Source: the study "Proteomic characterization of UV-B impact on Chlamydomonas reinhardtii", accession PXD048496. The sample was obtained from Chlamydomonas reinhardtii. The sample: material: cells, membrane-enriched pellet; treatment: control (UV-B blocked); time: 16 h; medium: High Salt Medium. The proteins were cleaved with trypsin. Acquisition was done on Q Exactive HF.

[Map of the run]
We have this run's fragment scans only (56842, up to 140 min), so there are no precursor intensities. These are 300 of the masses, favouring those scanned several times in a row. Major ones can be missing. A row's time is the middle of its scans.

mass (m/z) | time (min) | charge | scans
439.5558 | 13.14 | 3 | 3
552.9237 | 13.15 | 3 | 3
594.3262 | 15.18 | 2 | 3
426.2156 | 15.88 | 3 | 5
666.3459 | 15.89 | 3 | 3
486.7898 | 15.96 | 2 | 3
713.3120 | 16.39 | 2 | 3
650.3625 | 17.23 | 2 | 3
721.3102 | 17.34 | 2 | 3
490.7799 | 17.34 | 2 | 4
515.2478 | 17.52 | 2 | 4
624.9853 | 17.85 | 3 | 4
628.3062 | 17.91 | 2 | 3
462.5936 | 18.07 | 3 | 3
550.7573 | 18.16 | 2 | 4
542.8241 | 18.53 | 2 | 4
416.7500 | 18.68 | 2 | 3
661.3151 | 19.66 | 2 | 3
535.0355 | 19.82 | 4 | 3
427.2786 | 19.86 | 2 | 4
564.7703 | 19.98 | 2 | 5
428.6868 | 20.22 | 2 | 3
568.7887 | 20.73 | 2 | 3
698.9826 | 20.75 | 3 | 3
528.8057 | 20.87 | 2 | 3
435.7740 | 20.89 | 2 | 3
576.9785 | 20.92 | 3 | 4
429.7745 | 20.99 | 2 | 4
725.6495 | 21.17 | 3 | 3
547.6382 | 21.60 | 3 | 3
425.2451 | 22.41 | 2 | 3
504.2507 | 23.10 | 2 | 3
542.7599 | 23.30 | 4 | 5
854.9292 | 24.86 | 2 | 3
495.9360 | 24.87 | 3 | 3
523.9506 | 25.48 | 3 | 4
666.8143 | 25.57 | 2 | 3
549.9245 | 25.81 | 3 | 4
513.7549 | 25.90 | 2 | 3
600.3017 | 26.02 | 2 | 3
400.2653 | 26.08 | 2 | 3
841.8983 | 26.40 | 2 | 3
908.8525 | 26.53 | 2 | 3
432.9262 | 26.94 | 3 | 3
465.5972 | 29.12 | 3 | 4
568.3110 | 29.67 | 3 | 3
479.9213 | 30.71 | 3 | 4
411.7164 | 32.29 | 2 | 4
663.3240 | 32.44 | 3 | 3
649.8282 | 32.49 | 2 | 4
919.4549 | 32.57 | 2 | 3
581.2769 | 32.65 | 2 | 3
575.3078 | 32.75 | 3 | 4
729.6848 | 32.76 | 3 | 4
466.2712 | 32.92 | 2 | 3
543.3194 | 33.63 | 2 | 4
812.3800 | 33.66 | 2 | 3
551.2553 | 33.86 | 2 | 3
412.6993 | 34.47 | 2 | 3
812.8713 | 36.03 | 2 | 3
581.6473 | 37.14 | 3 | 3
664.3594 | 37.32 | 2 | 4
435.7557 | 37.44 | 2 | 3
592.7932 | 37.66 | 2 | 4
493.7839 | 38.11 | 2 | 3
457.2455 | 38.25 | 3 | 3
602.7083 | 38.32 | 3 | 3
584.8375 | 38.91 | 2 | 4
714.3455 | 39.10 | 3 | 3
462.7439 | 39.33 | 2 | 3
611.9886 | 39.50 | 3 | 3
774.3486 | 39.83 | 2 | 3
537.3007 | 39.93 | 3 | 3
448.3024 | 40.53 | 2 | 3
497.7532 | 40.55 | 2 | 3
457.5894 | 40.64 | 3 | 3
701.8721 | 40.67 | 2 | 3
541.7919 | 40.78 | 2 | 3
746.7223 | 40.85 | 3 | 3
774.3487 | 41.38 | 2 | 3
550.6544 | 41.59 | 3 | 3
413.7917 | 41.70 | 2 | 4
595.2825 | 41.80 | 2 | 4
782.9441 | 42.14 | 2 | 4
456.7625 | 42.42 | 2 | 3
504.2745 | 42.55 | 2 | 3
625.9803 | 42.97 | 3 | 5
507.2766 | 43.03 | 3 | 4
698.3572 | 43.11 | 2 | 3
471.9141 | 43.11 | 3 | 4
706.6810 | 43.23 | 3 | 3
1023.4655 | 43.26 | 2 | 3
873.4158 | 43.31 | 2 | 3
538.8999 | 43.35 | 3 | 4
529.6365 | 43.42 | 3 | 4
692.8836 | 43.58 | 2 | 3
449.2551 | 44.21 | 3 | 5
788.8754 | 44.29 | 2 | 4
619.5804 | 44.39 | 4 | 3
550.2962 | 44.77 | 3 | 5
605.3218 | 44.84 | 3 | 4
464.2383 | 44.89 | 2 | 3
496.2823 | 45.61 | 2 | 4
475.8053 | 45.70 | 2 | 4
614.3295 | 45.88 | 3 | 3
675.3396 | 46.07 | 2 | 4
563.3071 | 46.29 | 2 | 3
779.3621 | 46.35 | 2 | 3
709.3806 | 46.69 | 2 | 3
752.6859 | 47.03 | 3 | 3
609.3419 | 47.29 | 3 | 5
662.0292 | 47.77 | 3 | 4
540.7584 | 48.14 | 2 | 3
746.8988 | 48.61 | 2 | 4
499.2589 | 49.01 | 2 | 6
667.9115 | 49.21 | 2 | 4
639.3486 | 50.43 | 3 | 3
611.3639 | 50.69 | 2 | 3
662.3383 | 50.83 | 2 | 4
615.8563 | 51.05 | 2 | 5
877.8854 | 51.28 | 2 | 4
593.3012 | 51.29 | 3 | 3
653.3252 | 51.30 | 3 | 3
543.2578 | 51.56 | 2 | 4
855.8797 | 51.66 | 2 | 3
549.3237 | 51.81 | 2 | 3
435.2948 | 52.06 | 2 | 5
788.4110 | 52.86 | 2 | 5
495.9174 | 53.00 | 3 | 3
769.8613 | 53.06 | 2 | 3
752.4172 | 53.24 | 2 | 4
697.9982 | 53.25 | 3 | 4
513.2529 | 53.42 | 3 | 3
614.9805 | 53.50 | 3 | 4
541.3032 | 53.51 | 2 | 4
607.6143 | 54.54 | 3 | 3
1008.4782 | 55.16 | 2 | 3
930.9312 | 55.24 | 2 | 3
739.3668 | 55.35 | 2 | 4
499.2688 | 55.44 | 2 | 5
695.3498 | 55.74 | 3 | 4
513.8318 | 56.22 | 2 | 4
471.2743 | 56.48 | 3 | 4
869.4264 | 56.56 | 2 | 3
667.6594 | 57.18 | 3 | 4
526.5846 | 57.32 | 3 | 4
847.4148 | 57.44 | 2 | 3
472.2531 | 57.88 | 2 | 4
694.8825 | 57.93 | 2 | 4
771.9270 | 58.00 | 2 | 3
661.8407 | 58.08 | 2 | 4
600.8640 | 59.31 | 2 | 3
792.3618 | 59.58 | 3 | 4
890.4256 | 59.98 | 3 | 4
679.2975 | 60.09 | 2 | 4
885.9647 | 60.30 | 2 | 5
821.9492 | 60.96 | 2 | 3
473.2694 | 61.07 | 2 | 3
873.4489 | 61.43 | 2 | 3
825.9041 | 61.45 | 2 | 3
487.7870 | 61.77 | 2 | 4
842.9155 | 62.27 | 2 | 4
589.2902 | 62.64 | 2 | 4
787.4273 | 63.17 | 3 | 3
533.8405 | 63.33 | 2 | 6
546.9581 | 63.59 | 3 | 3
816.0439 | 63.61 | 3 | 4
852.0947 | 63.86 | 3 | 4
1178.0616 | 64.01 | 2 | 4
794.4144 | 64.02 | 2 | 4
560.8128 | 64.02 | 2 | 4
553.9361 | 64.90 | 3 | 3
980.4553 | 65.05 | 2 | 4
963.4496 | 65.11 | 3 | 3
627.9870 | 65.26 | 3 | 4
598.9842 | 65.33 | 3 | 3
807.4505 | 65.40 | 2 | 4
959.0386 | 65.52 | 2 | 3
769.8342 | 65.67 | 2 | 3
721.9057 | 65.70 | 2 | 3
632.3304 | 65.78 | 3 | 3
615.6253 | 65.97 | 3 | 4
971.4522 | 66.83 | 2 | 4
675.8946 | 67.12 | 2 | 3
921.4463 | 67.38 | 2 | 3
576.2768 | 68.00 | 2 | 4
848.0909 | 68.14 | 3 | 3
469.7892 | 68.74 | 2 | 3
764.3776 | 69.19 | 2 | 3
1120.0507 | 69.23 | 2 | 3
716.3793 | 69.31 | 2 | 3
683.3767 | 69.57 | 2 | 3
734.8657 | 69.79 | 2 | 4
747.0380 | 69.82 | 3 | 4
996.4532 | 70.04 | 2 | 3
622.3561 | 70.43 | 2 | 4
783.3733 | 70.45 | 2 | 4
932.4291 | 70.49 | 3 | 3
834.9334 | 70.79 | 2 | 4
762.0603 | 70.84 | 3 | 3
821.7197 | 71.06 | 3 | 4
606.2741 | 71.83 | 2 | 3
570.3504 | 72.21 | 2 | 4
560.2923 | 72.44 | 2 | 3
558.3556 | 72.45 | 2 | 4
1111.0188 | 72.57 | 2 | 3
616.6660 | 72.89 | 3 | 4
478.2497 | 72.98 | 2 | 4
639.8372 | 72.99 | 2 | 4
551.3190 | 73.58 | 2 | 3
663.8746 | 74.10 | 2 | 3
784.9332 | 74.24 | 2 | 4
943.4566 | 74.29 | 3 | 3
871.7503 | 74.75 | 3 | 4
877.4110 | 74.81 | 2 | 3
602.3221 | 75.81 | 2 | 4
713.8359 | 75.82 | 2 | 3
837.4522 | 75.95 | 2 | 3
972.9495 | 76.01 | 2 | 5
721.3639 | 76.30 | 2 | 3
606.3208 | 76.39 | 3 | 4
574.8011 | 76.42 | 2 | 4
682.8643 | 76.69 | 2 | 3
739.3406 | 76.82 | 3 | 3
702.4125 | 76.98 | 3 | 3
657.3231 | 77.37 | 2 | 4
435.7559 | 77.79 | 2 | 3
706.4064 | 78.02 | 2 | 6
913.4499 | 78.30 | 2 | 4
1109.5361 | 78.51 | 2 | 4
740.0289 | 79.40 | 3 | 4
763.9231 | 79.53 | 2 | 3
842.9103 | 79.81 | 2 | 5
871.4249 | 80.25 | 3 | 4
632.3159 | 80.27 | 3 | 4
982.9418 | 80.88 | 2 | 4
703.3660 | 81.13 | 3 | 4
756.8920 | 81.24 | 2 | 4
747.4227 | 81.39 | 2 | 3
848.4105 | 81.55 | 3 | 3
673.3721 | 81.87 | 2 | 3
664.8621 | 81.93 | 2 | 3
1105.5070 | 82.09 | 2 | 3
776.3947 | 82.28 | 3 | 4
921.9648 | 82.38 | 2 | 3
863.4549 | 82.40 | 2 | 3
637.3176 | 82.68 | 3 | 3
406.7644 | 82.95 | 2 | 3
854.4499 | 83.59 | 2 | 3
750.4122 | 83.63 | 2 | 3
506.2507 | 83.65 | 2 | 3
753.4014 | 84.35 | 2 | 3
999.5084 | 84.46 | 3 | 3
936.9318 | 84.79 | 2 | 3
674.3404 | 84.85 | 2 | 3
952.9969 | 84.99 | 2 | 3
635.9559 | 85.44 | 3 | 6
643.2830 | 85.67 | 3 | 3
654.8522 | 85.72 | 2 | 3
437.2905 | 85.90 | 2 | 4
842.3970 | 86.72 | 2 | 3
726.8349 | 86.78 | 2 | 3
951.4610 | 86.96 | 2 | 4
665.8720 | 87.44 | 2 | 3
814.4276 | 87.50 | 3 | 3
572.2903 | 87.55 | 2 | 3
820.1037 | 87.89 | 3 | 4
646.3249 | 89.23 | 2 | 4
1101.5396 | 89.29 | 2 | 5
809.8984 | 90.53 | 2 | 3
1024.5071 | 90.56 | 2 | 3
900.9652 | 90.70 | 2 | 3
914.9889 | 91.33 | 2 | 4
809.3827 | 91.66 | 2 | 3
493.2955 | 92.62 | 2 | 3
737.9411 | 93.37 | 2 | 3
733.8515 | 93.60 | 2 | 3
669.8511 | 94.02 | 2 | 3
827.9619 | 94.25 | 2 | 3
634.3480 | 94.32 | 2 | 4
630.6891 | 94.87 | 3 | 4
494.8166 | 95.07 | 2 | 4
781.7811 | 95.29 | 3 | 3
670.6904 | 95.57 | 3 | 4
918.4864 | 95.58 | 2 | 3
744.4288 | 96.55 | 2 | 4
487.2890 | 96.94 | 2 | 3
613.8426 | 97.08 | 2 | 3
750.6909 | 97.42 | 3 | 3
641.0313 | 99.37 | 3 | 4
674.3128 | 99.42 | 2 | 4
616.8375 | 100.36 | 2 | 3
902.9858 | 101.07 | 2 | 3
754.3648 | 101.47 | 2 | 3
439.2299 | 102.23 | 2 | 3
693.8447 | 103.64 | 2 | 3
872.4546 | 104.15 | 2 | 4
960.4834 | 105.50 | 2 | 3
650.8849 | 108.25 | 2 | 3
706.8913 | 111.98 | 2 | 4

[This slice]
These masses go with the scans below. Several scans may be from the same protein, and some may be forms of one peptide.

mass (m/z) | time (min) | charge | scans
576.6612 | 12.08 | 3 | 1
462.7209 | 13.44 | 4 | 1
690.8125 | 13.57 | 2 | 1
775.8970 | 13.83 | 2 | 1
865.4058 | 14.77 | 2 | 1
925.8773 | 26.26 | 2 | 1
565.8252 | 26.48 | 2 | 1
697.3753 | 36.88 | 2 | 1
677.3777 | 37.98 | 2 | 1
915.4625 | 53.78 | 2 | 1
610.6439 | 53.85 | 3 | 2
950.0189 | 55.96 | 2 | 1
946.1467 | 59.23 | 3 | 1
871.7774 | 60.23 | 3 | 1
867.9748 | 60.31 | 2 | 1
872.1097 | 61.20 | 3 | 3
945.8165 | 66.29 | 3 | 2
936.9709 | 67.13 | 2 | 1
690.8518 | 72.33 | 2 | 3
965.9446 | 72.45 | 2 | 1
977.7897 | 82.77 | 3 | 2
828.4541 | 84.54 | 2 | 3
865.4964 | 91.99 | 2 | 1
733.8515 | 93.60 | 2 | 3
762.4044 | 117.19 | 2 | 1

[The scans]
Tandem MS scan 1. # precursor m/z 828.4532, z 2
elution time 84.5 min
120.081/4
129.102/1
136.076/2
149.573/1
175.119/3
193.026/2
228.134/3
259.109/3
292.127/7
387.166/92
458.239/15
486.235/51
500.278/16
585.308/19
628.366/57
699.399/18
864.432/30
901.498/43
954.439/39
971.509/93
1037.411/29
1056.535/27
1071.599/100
Peak identities: [(628.366, "y6"), (699.399, "y7"), (901.498, "y9"), (1071.599, "y11"), (259.109, "b2"), (387.166, "b3"), (486.235, "b4"), (585.308, "b5"), (129.102, "y1-H2O"), (458.239, "a4"), (228.134, "internal QV"), (120.081, "imm F")]
Possible peptides:
  (-17.03)-QFQVVVATTAPLAEAK, very likely
Source protein: E1 ubiquitin-activating enzyme (CHLRE_09g386400v5, A8J1C1)

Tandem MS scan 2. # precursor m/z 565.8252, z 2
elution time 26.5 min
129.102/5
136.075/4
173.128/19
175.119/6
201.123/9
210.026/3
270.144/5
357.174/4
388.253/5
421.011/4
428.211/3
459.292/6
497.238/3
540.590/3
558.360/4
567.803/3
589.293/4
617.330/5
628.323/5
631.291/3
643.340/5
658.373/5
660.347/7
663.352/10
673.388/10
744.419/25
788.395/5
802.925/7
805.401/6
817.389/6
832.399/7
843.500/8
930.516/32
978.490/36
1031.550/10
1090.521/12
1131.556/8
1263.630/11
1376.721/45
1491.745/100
Peak identities: [(388.253, "y4"), (459.292, "y5"), (558.360, "y6"), (673.388, "y7"), (744.419, "y8"), (843.500, "y9"), (930.516, "y10"), (201.123, "b2"), (129.102, "y1-H2O"), (270.144, "b3-H2O"), (173.128, "a2"), (357.174, "internal ADVA")]
Possible peptides:
  VTSVADVAALGK, near certain
Source protein: protein-serine/threonine phosphatase (CHLRE_10g443550v5, A0A2K3DAN5)

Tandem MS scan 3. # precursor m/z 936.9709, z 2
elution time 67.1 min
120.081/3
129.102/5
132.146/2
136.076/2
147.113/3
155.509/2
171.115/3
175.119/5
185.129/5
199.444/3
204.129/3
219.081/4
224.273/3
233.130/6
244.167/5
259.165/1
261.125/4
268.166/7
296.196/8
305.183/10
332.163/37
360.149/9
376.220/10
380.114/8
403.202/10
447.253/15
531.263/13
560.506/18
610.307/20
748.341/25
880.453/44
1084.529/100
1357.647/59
Peak identities: [(147.113, "y1"), (305.183, "y3"), (376.220, "y4"), (447.253, "y5"), (880.453, "y9"), (1084.529, "y11"), (1357.647, "y13"), (185.129, "b2"), (332.163, "b3"), (129.102, "y1-H2O"), (268.166, "b3-CH4SO"), (171.115, "internal LG"), (219.081, "internal AM(+15.99)"), (233.130, "internal M(+15.99)I-CO"), (261.125, "internal M(+15.99)I"), (403.202, "internal AM(+15.99)IA"), (120.081, "imm F"), (136.076, "imm Y")]
Possible peptides:
  LAM(+15.99)IAC(+57.02)LGFAAQYAATGK, near certain
Source protein: Chlorophyll a-b binding protein, chloroplastic (LhcI-7, Q75VY4)

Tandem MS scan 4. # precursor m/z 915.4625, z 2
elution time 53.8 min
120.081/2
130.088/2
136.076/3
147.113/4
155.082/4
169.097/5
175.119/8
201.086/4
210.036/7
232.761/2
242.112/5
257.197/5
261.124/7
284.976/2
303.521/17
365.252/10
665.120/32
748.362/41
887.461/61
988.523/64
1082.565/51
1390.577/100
Peak identities: [(147.113, "y1"), (748.362, "y7"), (201.086, "b2"), (1082.565, "b10"), (130.088, "y1-NH3"), (120.081, "imm F")]
Possible peptides:
  AEVFGIPRPDWADSAAK, toss-up
Source protein: E1 ubiquitin-activating enzyme (CHLRE_09g386400v5, A8J1C1), if the peptide is right

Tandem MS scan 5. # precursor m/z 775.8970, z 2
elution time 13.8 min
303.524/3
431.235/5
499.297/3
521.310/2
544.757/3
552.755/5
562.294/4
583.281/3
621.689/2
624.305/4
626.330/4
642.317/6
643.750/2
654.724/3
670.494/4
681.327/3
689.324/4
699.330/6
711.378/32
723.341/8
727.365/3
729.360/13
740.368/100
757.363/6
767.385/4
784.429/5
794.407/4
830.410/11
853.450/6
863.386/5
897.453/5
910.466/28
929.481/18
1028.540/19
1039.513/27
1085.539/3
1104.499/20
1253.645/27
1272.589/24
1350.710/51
Peak identities: [(729.360, "y9"), (830.410, "y10"), (929.481, "y11"), (1028.540, "y12"), (1253.645, "y15"), (1350.710, "y16"), (711.378, "y17(2+)"), (767.385, "prec-NH3(2+)"), (521.310, "internal PPGAVV")]
Possible peptides:
  EAPPGAVVTPAAGGSGGR, very likely
Source protein: Uncharacterized protein (CHLRE_17g744897v5, A0A2K3CS08)

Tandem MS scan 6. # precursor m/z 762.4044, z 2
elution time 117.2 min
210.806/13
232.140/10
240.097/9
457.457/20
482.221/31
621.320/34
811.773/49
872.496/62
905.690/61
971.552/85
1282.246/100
Peak identities: [(232.140, "y2"), (971.552, "y9"), (240.097, "b2"), (482.221, "b4")]
Possible peptides:
  (-17.03)-QQLEAVAEVLLDGR, very likely
Source protein: E1 ubiquitin-activating enzyme (CHLRE_09g386400v5, A8J1C1)

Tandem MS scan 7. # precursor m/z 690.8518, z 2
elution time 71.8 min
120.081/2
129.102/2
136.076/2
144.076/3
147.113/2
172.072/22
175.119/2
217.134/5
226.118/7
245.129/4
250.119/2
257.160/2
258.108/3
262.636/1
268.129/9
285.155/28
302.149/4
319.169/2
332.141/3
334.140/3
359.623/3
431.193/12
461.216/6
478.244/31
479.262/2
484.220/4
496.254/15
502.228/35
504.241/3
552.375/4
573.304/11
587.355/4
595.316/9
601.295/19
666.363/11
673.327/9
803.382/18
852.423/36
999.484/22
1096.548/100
Peak identities: -
Possible peptides: no confident match

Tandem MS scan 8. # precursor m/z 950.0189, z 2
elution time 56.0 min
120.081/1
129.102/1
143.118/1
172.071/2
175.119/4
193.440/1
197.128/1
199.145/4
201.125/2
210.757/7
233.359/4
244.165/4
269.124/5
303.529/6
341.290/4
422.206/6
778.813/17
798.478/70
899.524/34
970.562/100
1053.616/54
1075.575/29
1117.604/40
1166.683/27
Peak identities: [(175.119, "y1"), (798.478, "y8"), (899.524, "y9"), (970.562, "y10"), (1117.604, "y11"), (199.145, "b2"), (1166.683, "y12-CH4SO")]
Possible peptides:
  VVVGQDALM(+15.99)ATPAASALIR, very likely
Source protein: phosphoglucomutase (alpha-D-glucose-1,6-bisphosphate-dependent) (CHLRE_06g278210v5, A8J8Z1)

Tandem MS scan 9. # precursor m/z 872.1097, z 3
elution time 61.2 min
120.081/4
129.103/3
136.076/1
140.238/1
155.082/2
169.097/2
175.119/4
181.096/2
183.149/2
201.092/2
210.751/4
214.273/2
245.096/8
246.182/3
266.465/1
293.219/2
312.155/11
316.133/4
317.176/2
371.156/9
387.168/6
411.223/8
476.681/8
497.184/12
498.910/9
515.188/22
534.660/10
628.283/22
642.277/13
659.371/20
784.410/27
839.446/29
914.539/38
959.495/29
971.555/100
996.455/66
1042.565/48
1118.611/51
Peak identities: [(246.182, "y2"), (659.371, "y6"), (914.539, "y9"), (971.555, "y10"), (1118.611, "y11"), (996.455, "b10"), (129.103, "y1-H2O"), (245.096, "internal PM(+15.99)"), (316.133, "internal PM(+15.99)A"), (387.168, "internal PM(+15.99)AA"), (120.081, "imm F")]
Possible peptides:
  LAHC(+57.02)AGAEVSPM(+15.99)AALFGGVVGQEVVK selected as M+1, toss-up
Source protein: E1 ubiquitin-activating enzyme (CHLRE_09g386400v5, A8J1C1), if the peptide is right

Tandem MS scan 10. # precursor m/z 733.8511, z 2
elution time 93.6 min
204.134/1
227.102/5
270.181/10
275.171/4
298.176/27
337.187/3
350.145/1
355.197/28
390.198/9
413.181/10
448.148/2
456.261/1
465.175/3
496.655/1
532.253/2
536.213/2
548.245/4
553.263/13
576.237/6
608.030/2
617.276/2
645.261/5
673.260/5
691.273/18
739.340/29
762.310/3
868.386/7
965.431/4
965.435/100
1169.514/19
Peak identities: [(204.134, "y2"), (275.171, "y3"), (390.198, "y4"), (553.263, "y5"), (739.340, "y6"), (868.386, "y7"), (965.435, "y8"), (1169.514, "y10"), (298.176, "b3"), (355.197, "b4"), (548.245, "y9-NH3(2+)"), (337.187, "b4-H2O"), (270.181, "a3"), (227.102, "internal PE"), (413.181, "internal PEW"), (465.175, "internal WYD"), (536.213, "internal WYDA"), (691.273, "internal PEWYD"), (762.310, "internal PEWYDA")]
Possible peptides:
  (+27.99)-VGLGFPEWYDAGK, very likely
Source protein: Chlorophyll a-b binding protein, chloroplastic (LhcI-7, Q75VY4)

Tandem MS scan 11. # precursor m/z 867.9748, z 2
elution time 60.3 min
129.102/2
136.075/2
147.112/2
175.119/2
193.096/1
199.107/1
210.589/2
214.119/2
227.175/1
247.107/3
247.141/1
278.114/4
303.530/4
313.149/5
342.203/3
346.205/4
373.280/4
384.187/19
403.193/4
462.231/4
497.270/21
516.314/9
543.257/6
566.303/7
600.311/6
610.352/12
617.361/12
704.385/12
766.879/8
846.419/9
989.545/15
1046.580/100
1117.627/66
Peak identities: [(147.112, "y1"), (346.205, "y4"), (516.314, "y6"), (617.361, "y7"), (704.385, "y8"), (989.545, "y11"), (1046.580, "y12"), (1117.627, "y13"), (214.119, "b3"), (600.311, "b7-H2O"), (129.102, "a2"), (278.114, "internal GYG"), (136.075, "imm Y")]
Possible peptides:
  GVGYGALAGTALSTGLGAAK, very likely
Source protein: Uncharacterized protein (CHLRE_02g143567v5, A0A2K3E4L7)

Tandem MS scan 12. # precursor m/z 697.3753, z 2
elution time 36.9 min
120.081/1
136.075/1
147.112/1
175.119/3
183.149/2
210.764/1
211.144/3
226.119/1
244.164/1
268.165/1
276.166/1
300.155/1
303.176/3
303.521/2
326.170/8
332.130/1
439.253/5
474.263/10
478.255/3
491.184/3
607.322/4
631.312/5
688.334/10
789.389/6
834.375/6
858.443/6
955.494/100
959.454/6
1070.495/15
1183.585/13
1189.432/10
Peak identities: [(175.119, "y1"), (303.176, "y3"), (631.312, "y7"), (688.334, "y8"), (858.443, "y10"), (955.494, "y11"), (478.255, "y11(2+)"), (1183.585, "y13"), (211.144, "b2"), (439.253, "b4"), (183.149, "a2"), (268.165, "internal PGL"), (326.170, "internal PLD")]
Possible peptides:
  LPLDPGLGAAADAGR, near certain
Source protein: Cytosolic Fe-S cluster assembly factor NBP35 (NBP35, A0A2K3D1T4)

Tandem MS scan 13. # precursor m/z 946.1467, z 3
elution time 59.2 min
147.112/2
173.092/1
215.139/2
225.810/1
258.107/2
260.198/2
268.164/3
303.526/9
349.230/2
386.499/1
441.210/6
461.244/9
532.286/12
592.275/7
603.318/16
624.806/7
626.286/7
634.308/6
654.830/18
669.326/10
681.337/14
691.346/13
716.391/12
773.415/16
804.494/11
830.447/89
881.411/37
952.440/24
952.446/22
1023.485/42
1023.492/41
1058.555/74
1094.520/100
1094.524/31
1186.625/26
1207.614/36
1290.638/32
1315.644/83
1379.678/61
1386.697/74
Peak identities: [(461.244, "y5"), (532.286, "y6"), (603.318, "y7"), (716.391, "y8"), (773.415, "y9"), (830.447, "y10"), (1058.555, "y12"), (1186.625, "y13"), (1315.644, "y14"), (1386.697, "y15"), (881.411, "b9"), (441.210, "b9(2+)"), (952.446, "b10"), (1023.485, "b11"), (1094.524, "b12"), (1207.614, "b13"), (654.830, "b14(2+)"), (1379.678, "b15"), (1290.638, "b14-H2O"), (681.337, "b15-H2O(2+)"), (1023.492, "b22-H2O(2+)"), (173.092, "internal TA"), (215.139, "internal LT"), (258.107, "internal EQ")]
Possible peptides:
  SPRPADAADAAALTAAAEQLN(+0.98)GGLAAGSAAR, near certain
Source protein: E1 ubiquitin-activating enzyme (CHLRE_09g386400v5, A8J1C1)

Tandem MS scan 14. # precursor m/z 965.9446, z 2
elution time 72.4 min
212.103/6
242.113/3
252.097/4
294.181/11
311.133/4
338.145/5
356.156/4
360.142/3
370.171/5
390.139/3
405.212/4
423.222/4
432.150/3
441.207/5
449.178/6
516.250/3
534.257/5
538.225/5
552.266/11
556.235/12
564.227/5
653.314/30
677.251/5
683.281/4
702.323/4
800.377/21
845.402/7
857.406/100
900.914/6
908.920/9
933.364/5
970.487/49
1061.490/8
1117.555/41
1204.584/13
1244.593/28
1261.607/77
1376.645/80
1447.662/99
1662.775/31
Peak identities: [(294.181, "y2"), (423.222, "y3"), (552.266, "y4"), (653.314, "y5"), (800.377, "y6"), (857.406, "y7"), (970.487, "y8"), (1117.555, "y9"), (1204.584, "y10"), (1261.607, "y11"), (1376.645, "y12"), (1447.662, "y13"), (1662.775, "y15"), (908.920, "y17(2+)"), (212.103, "b2"), (356.156, "b4"), (405.212, "y3-H2O"), (534.257, "y4-H2O"), (1244.593, "y11-NH3"), (252.097, "b3-NH3"), (338.145, "b4-H2O"), (538.225, "b6-NH3"), (242.113, "internal PGS"), (360.142, "internal TEE"), (370.171, "internal PGSQ"), (441.207, "internal PGSQA"), (556.235, "internal PGSQAD")]
Possible peptides:
  NPGSQADGSFLGFTEEFK, near certain
Source protein: Chlorophyll a-b binding protein, chloroplastic (LhcI-7, Q75VY4)

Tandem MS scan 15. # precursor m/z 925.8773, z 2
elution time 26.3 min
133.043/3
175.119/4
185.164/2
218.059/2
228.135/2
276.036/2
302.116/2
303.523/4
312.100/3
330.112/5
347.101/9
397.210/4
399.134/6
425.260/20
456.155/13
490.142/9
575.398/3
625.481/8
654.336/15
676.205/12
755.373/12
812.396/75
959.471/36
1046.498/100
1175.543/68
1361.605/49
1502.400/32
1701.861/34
Peak identities: [(175.119, "y1"), (425.260, "y3"), (654.336, "y6"), (755.373, "y7"), (812.396, "y8"), (959.471, "y9"), (1046.498, "y10"), (1175.543, "y11"), (1361.605, "y13"), (330.112, "b3"), (490.142, "b4"), (676.205, "b6"), (312.100, "b3-H2O"), (302.116, "a3"), (218.059, "internal C(+57.02)G"), (347.101, "internal C(+57.02)GE"), (133.043, "imm C(cam)")]
Possible peptides:
  C(+39.99)SVC(+57.02)GEESFGTGGDHIR, likely
Source protein: phosphoglucomutase (alpha-D-glucose-1,6-bisphosphate-dependent) (CHLRE_06g278210v5, A8J8Z1), if the peptide is right

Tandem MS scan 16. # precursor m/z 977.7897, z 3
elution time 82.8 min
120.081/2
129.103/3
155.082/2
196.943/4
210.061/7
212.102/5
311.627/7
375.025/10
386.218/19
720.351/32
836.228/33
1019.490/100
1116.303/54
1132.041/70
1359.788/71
Peak identities: [(386.218, "y4"), (720.351, "y7"), (1019.490, "y10"), (212.102, "b2"), (120.081, "imm F")]
Possible peptides:
  NPGSQADGSFLGFTEEFKGLENGYPGGR, toss-up
Source protein: Chlorophyll a-b binding protein, chloroplastic (LhcI-7, Q75VY4), if the peptide is right

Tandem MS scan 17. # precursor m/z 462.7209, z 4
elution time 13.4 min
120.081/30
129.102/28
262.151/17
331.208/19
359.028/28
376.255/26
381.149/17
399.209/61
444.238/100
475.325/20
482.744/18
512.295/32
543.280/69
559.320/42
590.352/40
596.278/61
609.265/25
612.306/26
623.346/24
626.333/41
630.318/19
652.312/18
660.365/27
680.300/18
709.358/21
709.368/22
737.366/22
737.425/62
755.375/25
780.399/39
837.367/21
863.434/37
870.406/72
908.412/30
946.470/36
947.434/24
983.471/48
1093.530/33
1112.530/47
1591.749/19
Peak identities: [(262.151, "y2"), (399.209, "y3"), (512.295, "y4"), (626.333, "y5"), (755.375, "y6"), (870.406, "y7"), (983.471, "y8"), (1112.530, "y9"), (1591.749, "y14"), (837.367, "b17(2+)"), (737.366, "y6-H2O"), (381.149, "internal DGAH")]
Possible peptides:
  GGAADGAHVEIDENLHSR, near certain
Source protein: E1 ubiquitin-activating enzyme (CHLRE_09g386400v5, A8J1C1)
Likely interfering peptide: KGDASHLATTEFDVTKK, 4+, precursor 462.74. Ions: y3 376.255, y4 475.325, y5 590.352, b6 596.278, b7 709.358, b8 780.399

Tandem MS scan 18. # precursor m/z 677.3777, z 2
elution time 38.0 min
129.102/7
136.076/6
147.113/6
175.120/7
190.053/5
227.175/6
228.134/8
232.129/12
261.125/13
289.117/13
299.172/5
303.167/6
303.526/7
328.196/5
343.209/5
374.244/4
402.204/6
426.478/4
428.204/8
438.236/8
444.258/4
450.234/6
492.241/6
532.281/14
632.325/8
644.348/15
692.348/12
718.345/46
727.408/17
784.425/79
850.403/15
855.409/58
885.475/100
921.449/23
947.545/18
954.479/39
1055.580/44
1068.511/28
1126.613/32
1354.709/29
Peak identities: [(175.120, "y1"), (727.408, "y7"), (784.425, "y8"), (885.475, "y9"), (1055.580, "y11"), (1126.613, "y12"), (228.134, "b3"), (299.172, "b4")]
Possible peptides:
  GAVAGLTGAAAELPR, very likely
Source protein: Rhodanese domain-containing protein (CHLRE_09g416850v5, A0A2K3DG19)

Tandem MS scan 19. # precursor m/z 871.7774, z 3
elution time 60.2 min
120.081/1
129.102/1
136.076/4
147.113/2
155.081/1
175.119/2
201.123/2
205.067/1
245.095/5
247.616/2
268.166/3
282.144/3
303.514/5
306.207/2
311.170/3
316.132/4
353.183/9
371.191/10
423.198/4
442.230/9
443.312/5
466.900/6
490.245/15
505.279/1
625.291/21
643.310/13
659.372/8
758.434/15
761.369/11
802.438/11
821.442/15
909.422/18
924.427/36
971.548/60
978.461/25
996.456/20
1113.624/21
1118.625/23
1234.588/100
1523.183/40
Peak identities: [(147.113, "y1"), (659.372, "y6"), (758.434, "y7"), (971.548, "y10"), (1118.625, "y11"), (909.422, "b9"), (996.456, "b10"), (129.102, "y1-H2O"), (978.461, "b10-H2O"), (316.132, "internal PM(+15.99)A"), (120.081, "imm F")]
Possible peptides:
  LAHC(+57.02)AGAEVSPM(+15.99)AALFGGVVGQEVVK, very likely
Source protein: E1 ubiquitin-activating enzyme (CHLRE_09g386400v5, A8J1C1)

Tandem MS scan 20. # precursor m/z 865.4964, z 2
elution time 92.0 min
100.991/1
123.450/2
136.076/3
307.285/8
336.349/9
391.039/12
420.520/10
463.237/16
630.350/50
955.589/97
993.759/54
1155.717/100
Peak identities: [(630.350, "y6"), (955.589, "y9"), (1155.717, "y11")]
Possible peptides:
  FGELQSLLLVPVSTAR, toss-up
Source protein: Uncharacterized protein (CHLRE_17g744897v5, A0A2K3CS08), if the peptide is right

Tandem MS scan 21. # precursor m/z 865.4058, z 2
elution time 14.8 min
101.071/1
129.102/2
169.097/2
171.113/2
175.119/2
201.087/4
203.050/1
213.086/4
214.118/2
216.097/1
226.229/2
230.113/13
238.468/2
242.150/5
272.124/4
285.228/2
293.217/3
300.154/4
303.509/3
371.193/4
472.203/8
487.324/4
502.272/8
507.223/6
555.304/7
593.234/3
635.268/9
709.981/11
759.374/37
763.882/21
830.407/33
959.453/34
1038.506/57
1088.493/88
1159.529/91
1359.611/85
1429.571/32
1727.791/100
Peak identities: [(175.119, "y1"), (502.272, "y5"), (759.374, "y8"), (830.407, "y9"), (959.453, "y10"), (1088.493, "y11"), (1159.529, "y12"), (1359.611, "y14"), (171.113, "b2"), (242.150, "b3"), (371.193, "b4"), (201.087, "internal AE"), (272.124, "internal AEA"), (300.154, "internal VAE"), (101.071, "imm Q")]
Possible peptides:
  AVAEAEAEEAGAEAQAGR, near certain
Source protein: Uncharacterized protein (CHLRE_17g744897v5, A0A2K3CS08)

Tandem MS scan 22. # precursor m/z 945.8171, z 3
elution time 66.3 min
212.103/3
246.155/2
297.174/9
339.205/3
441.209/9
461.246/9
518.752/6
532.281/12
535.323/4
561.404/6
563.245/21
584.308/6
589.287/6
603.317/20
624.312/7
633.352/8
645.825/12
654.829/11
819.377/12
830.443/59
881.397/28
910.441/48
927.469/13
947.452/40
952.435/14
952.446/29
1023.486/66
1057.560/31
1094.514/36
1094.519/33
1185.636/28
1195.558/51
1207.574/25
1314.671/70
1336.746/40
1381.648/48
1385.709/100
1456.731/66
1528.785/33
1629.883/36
Compared with scan 13, this peptide measures about 0.99 Da lighter. Shared peaks include scan 13's b10, b11, b12, b14(2+), y5, y6, y7 and y10. Moved by the same mass: that scan's y12 to 1057.560, y13 to 1185.636, y14 to 1314.671, y15 to 1385.709.
Peak identities: [(246.155, "y2"), (461.246, "y5"), (532.281, "y6"), (603.317, "y7"), (830.443, "y10"), (1057.560, "y12"), (1185.636, "y13"), (1314.671, "y14"), (1385.709, "y15"), (1456.731, "y16"), (624.312, "b6"), (881.397, "b9"), (441.209, "b9(2+)"), (952.446, "b10"), (1023.486, "b11"), (1094.519, "b12"), (654.829, "b14(2+)"), (927.469, "y11-NH3"), (584.308, "y13-H2O(2+)"), (645.825, "b14-H2O(2+)")]
Possible peptides:
  SPRPADAADAAALTAAAEQLNGGLAAGSAAR, near certain
Source protein: E1 ubiquitin-activating enzyme (CHLRE_09g386400v5, A8J1C1)

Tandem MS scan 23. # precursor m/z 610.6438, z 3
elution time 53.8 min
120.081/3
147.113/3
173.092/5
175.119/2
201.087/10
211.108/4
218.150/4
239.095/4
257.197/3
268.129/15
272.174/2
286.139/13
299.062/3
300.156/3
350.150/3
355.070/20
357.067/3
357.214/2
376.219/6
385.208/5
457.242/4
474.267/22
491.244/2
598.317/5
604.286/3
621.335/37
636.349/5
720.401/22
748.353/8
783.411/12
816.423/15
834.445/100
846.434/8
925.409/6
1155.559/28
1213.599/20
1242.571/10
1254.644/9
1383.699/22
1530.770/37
Peak identities: [(147.113, "y1"), (218.150, "y2"), (376.219, "y4"), (491.244, "y5"), (1213.599, "y11"), (1383.699, "y13"), (1530.770, "y14"), (201.087, "b2"), (300.156, "b3"), (173.092, "a2"), (120.081, "imm F")]
Possible peptides:
  AEVFGIPRPDWADSAAK, near certain
Source protein: E1 ubiquitin-activating enzyme (CHLRE_09g386400v5, A8J1C1)

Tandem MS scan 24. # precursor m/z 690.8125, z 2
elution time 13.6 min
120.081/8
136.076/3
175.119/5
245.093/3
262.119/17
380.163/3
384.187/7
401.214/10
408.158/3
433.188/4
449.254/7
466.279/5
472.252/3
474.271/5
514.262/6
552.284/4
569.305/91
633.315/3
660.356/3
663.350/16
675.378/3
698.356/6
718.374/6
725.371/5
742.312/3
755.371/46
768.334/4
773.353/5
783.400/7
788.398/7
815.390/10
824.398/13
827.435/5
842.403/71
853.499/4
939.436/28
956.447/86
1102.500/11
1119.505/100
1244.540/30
Peak identities: [(175.119, "y1"), (401.214, "y3"), (472.252, "y4"), (569.305, "y5"), (698.356, "y6"), (755.371, "y7"), (842.403, "y8"), (956.447, "y9"), (1119.505, "y10"), (262.119, "b2"), (384.187, "y3-NH3"), (552.284, "y5-NH3"), (824.398, "y8-H2O"), (245.093, "b2-NH3"), (408.158, "b3-NH3"), (120.081, "imm F"), (136.076, "imm Y")]
Possible peptides:
  FNYNSGEPAPER, near certain
Source protein: phosphoglucomutase (alpha-D-glucose-1,6-bisphosphate-dependent) (CHLRE_06g278210v5, A8J8Z1)

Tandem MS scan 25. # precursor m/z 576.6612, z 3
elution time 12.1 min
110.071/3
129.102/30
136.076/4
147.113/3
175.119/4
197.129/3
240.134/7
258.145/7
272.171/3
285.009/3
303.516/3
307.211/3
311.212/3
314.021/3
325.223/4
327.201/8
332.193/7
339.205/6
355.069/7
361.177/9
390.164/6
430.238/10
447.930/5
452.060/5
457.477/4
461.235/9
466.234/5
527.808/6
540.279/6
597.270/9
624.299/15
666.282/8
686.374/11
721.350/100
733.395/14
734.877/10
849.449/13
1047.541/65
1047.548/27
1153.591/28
Peak identities: [(147.113, "y1"), (332.193, "y3"), (461.235, "y4"), (624.299, "y5"), (721.350, "y6"), (361.177, "y6(2+)"), (849.449, "y7"), (1047.548, "y9"), (258.145, "b3"), (240.134, "b3-H2O"), (339.205, "b4-H2O"), (129.102, "a2"), (197.129, "internal PV"), (325.223, "internal VKP"), (327.201, "internal PTK"), (390.164, "internal PYE"), (136.076, "imm Y")]
Possible peptides:
  GVTVKPVPTKPYEGQK, near certain
Source protein: phosphoglucomutase (alpha-D-glucose-1,6-bisphosphate-dependent) (CHLRE_06g278210v5, A8J8Z1)

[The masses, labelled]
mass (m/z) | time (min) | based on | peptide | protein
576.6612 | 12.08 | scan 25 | GVTVKPVPTKPYEGQK | phosphoglucomutase (alpha-D-glucose-1,6-bisphosphate-dependent) (A8J8Z1)
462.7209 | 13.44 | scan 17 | GGAADGAHVEIDENLHSR | E1 ubiquitin-activating enzyme (A8J1C1)
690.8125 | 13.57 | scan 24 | FNYNSGEPAPER | phosphoglucomutase (alpha-D-glucose-1,6-bisphosphate-dependent) (A8J8Z1)
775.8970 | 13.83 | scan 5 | EAPPGAVVTPAAGGSGGR | Uncharacterized protein (A0A2K3CS08)
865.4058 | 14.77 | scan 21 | AVAEAEAEEAGAEAQAGR | Uncharacterized protein (A0A2K3CS08)
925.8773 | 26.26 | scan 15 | C(+39.99)SVC(+57.02)GEESFGTGGDHIR (uncertain) | phosphoglucomutase (alpha-D-glucose-1,6-bisphosphate-dependent) (A8J8Z1), if the peptide is right
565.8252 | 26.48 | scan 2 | VTSVADVAALGK | protein-serine/threonine phosphatase (A0A2K3DAN5)
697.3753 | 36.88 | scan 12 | LPLDPGLGAAADAGR | NBP35
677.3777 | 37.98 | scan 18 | GAVAGLTGAAAELPR | Rhodanese domain-containing protein (A0A2K3DG19)
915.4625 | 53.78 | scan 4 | AEVFGIPRPDWADSAAK (uncertain) | E1 ubiquitin-activating enzyme (A8J1C1), if the peptide is right
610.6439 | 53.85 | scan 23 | AEVFGIPRPDWADSAAK | E1 ubiquitin-activating enzyme (A8J1C1)
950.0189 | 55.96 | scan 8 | VVVGQDALM(+15.99)ATPAASALIR | phosphoglucomutase (alpha-D-glucose-1,6-bisphosphate-dependent) (A8J8Z1)
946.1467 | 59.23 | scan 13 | SPRPADAADAAALTAAAEQLN(+0.98)GGLAAGSAAR | E1 ubiquitin-activating enzyme (A8J1C1)
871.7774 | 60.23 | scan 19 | LAHC(+57.02)AGAEVSPM(+15.99)AALFGGVVGQEVVK | E1 ubiquitin-activating enzyme (A8J1C1)
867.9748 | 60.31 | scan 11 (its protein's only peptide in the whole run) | GVGYGALAGTALSTGLGAAK | Uncharacterized protein (A0A2K3E4L7) (rests on one peptide)
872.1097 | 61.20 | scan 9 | LAHC(+57.02)AGAEVSPM(+15.99)AALFGGVVGQEVVK selected as M+1 (uncertain) | E1 ubiquitin-activating enzyme (A8J1C1), if the peptide is right
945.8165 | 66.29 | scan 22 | SPRPADAADAAALTAAAEQLNGGLAAGSAAR | E1 ubiquitin-activating enzyme (A8J1C1)
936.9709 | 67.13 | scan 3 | LAM(+15.99)IAC(+57.02)LGFAAQYAATGK | LhcI-7
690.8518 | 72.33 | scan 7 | unassigned | -
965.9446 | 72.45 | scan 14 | NPGSQADGSFLGFTEEFK | LhcI-7
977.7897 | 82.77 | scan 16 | NPGSQADGSFLGFTEEFKGLENGYPGGR (uncertain) | LhcI-7, if the peptide is right
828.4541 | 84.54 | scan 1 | (-17.03)-QFQVVVATTAPLAEAK | E1 ubiquitin-activating enzyme (A8J1C1)
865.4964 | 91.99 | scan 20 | FGELQSLLLVPVSTAR (uncertain) | Uncharacterized protein (A0A2K3CS08), if the peptide is right
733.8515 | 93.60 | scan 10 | (+27.99)-VGLGFPEWYDAGK | LhcI-7
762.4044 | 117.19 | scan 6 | (-17.03)-QQLEAVAEVLLDGR | E1 ubiquitin-activating enzyme (A8J1C1)

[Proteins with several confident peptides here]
- Scans 1, 6, 13, 17, 19, 22 and 23: 6 peptides of E1 ubiquitin-activating enzyme (CHLRE_09g386400v5, A8J1C1). These scans cover residues 26-43, 144-159, 334-364, 376-401, 687-700 and 774-790 of its 1061 residues. Scans 4 and 9 may belong here too.
- Scans 3, 10 and 14: 3 peptides of Chlorophyll a-b binding protein, chloroplastic (LhcI-7, Q75VY4). These scans cover residues 95-107, 141-158 and 196-213 of its 241 residues. Scan 16 may belong here too.
- Scans 5 and 21: 2 peptides of Uncharacterized protein (CHLRE_17g744897v5, A0A2K3CS08). These scans cover residues 75-92 and 430-447 of its 453 residues. Scan 20 may belong here too.
- Scans 8, 24 and 25: 3 peptides of phosphoglucomutase (alpha-D-glucose-1,6-bisphosphate-dependent) (CHLRE_06g278210v5, A8J8Z1). These scans cover residues 44-59, 127-145 and 172-183 of its 600 residues. Scan 15 may belong here too.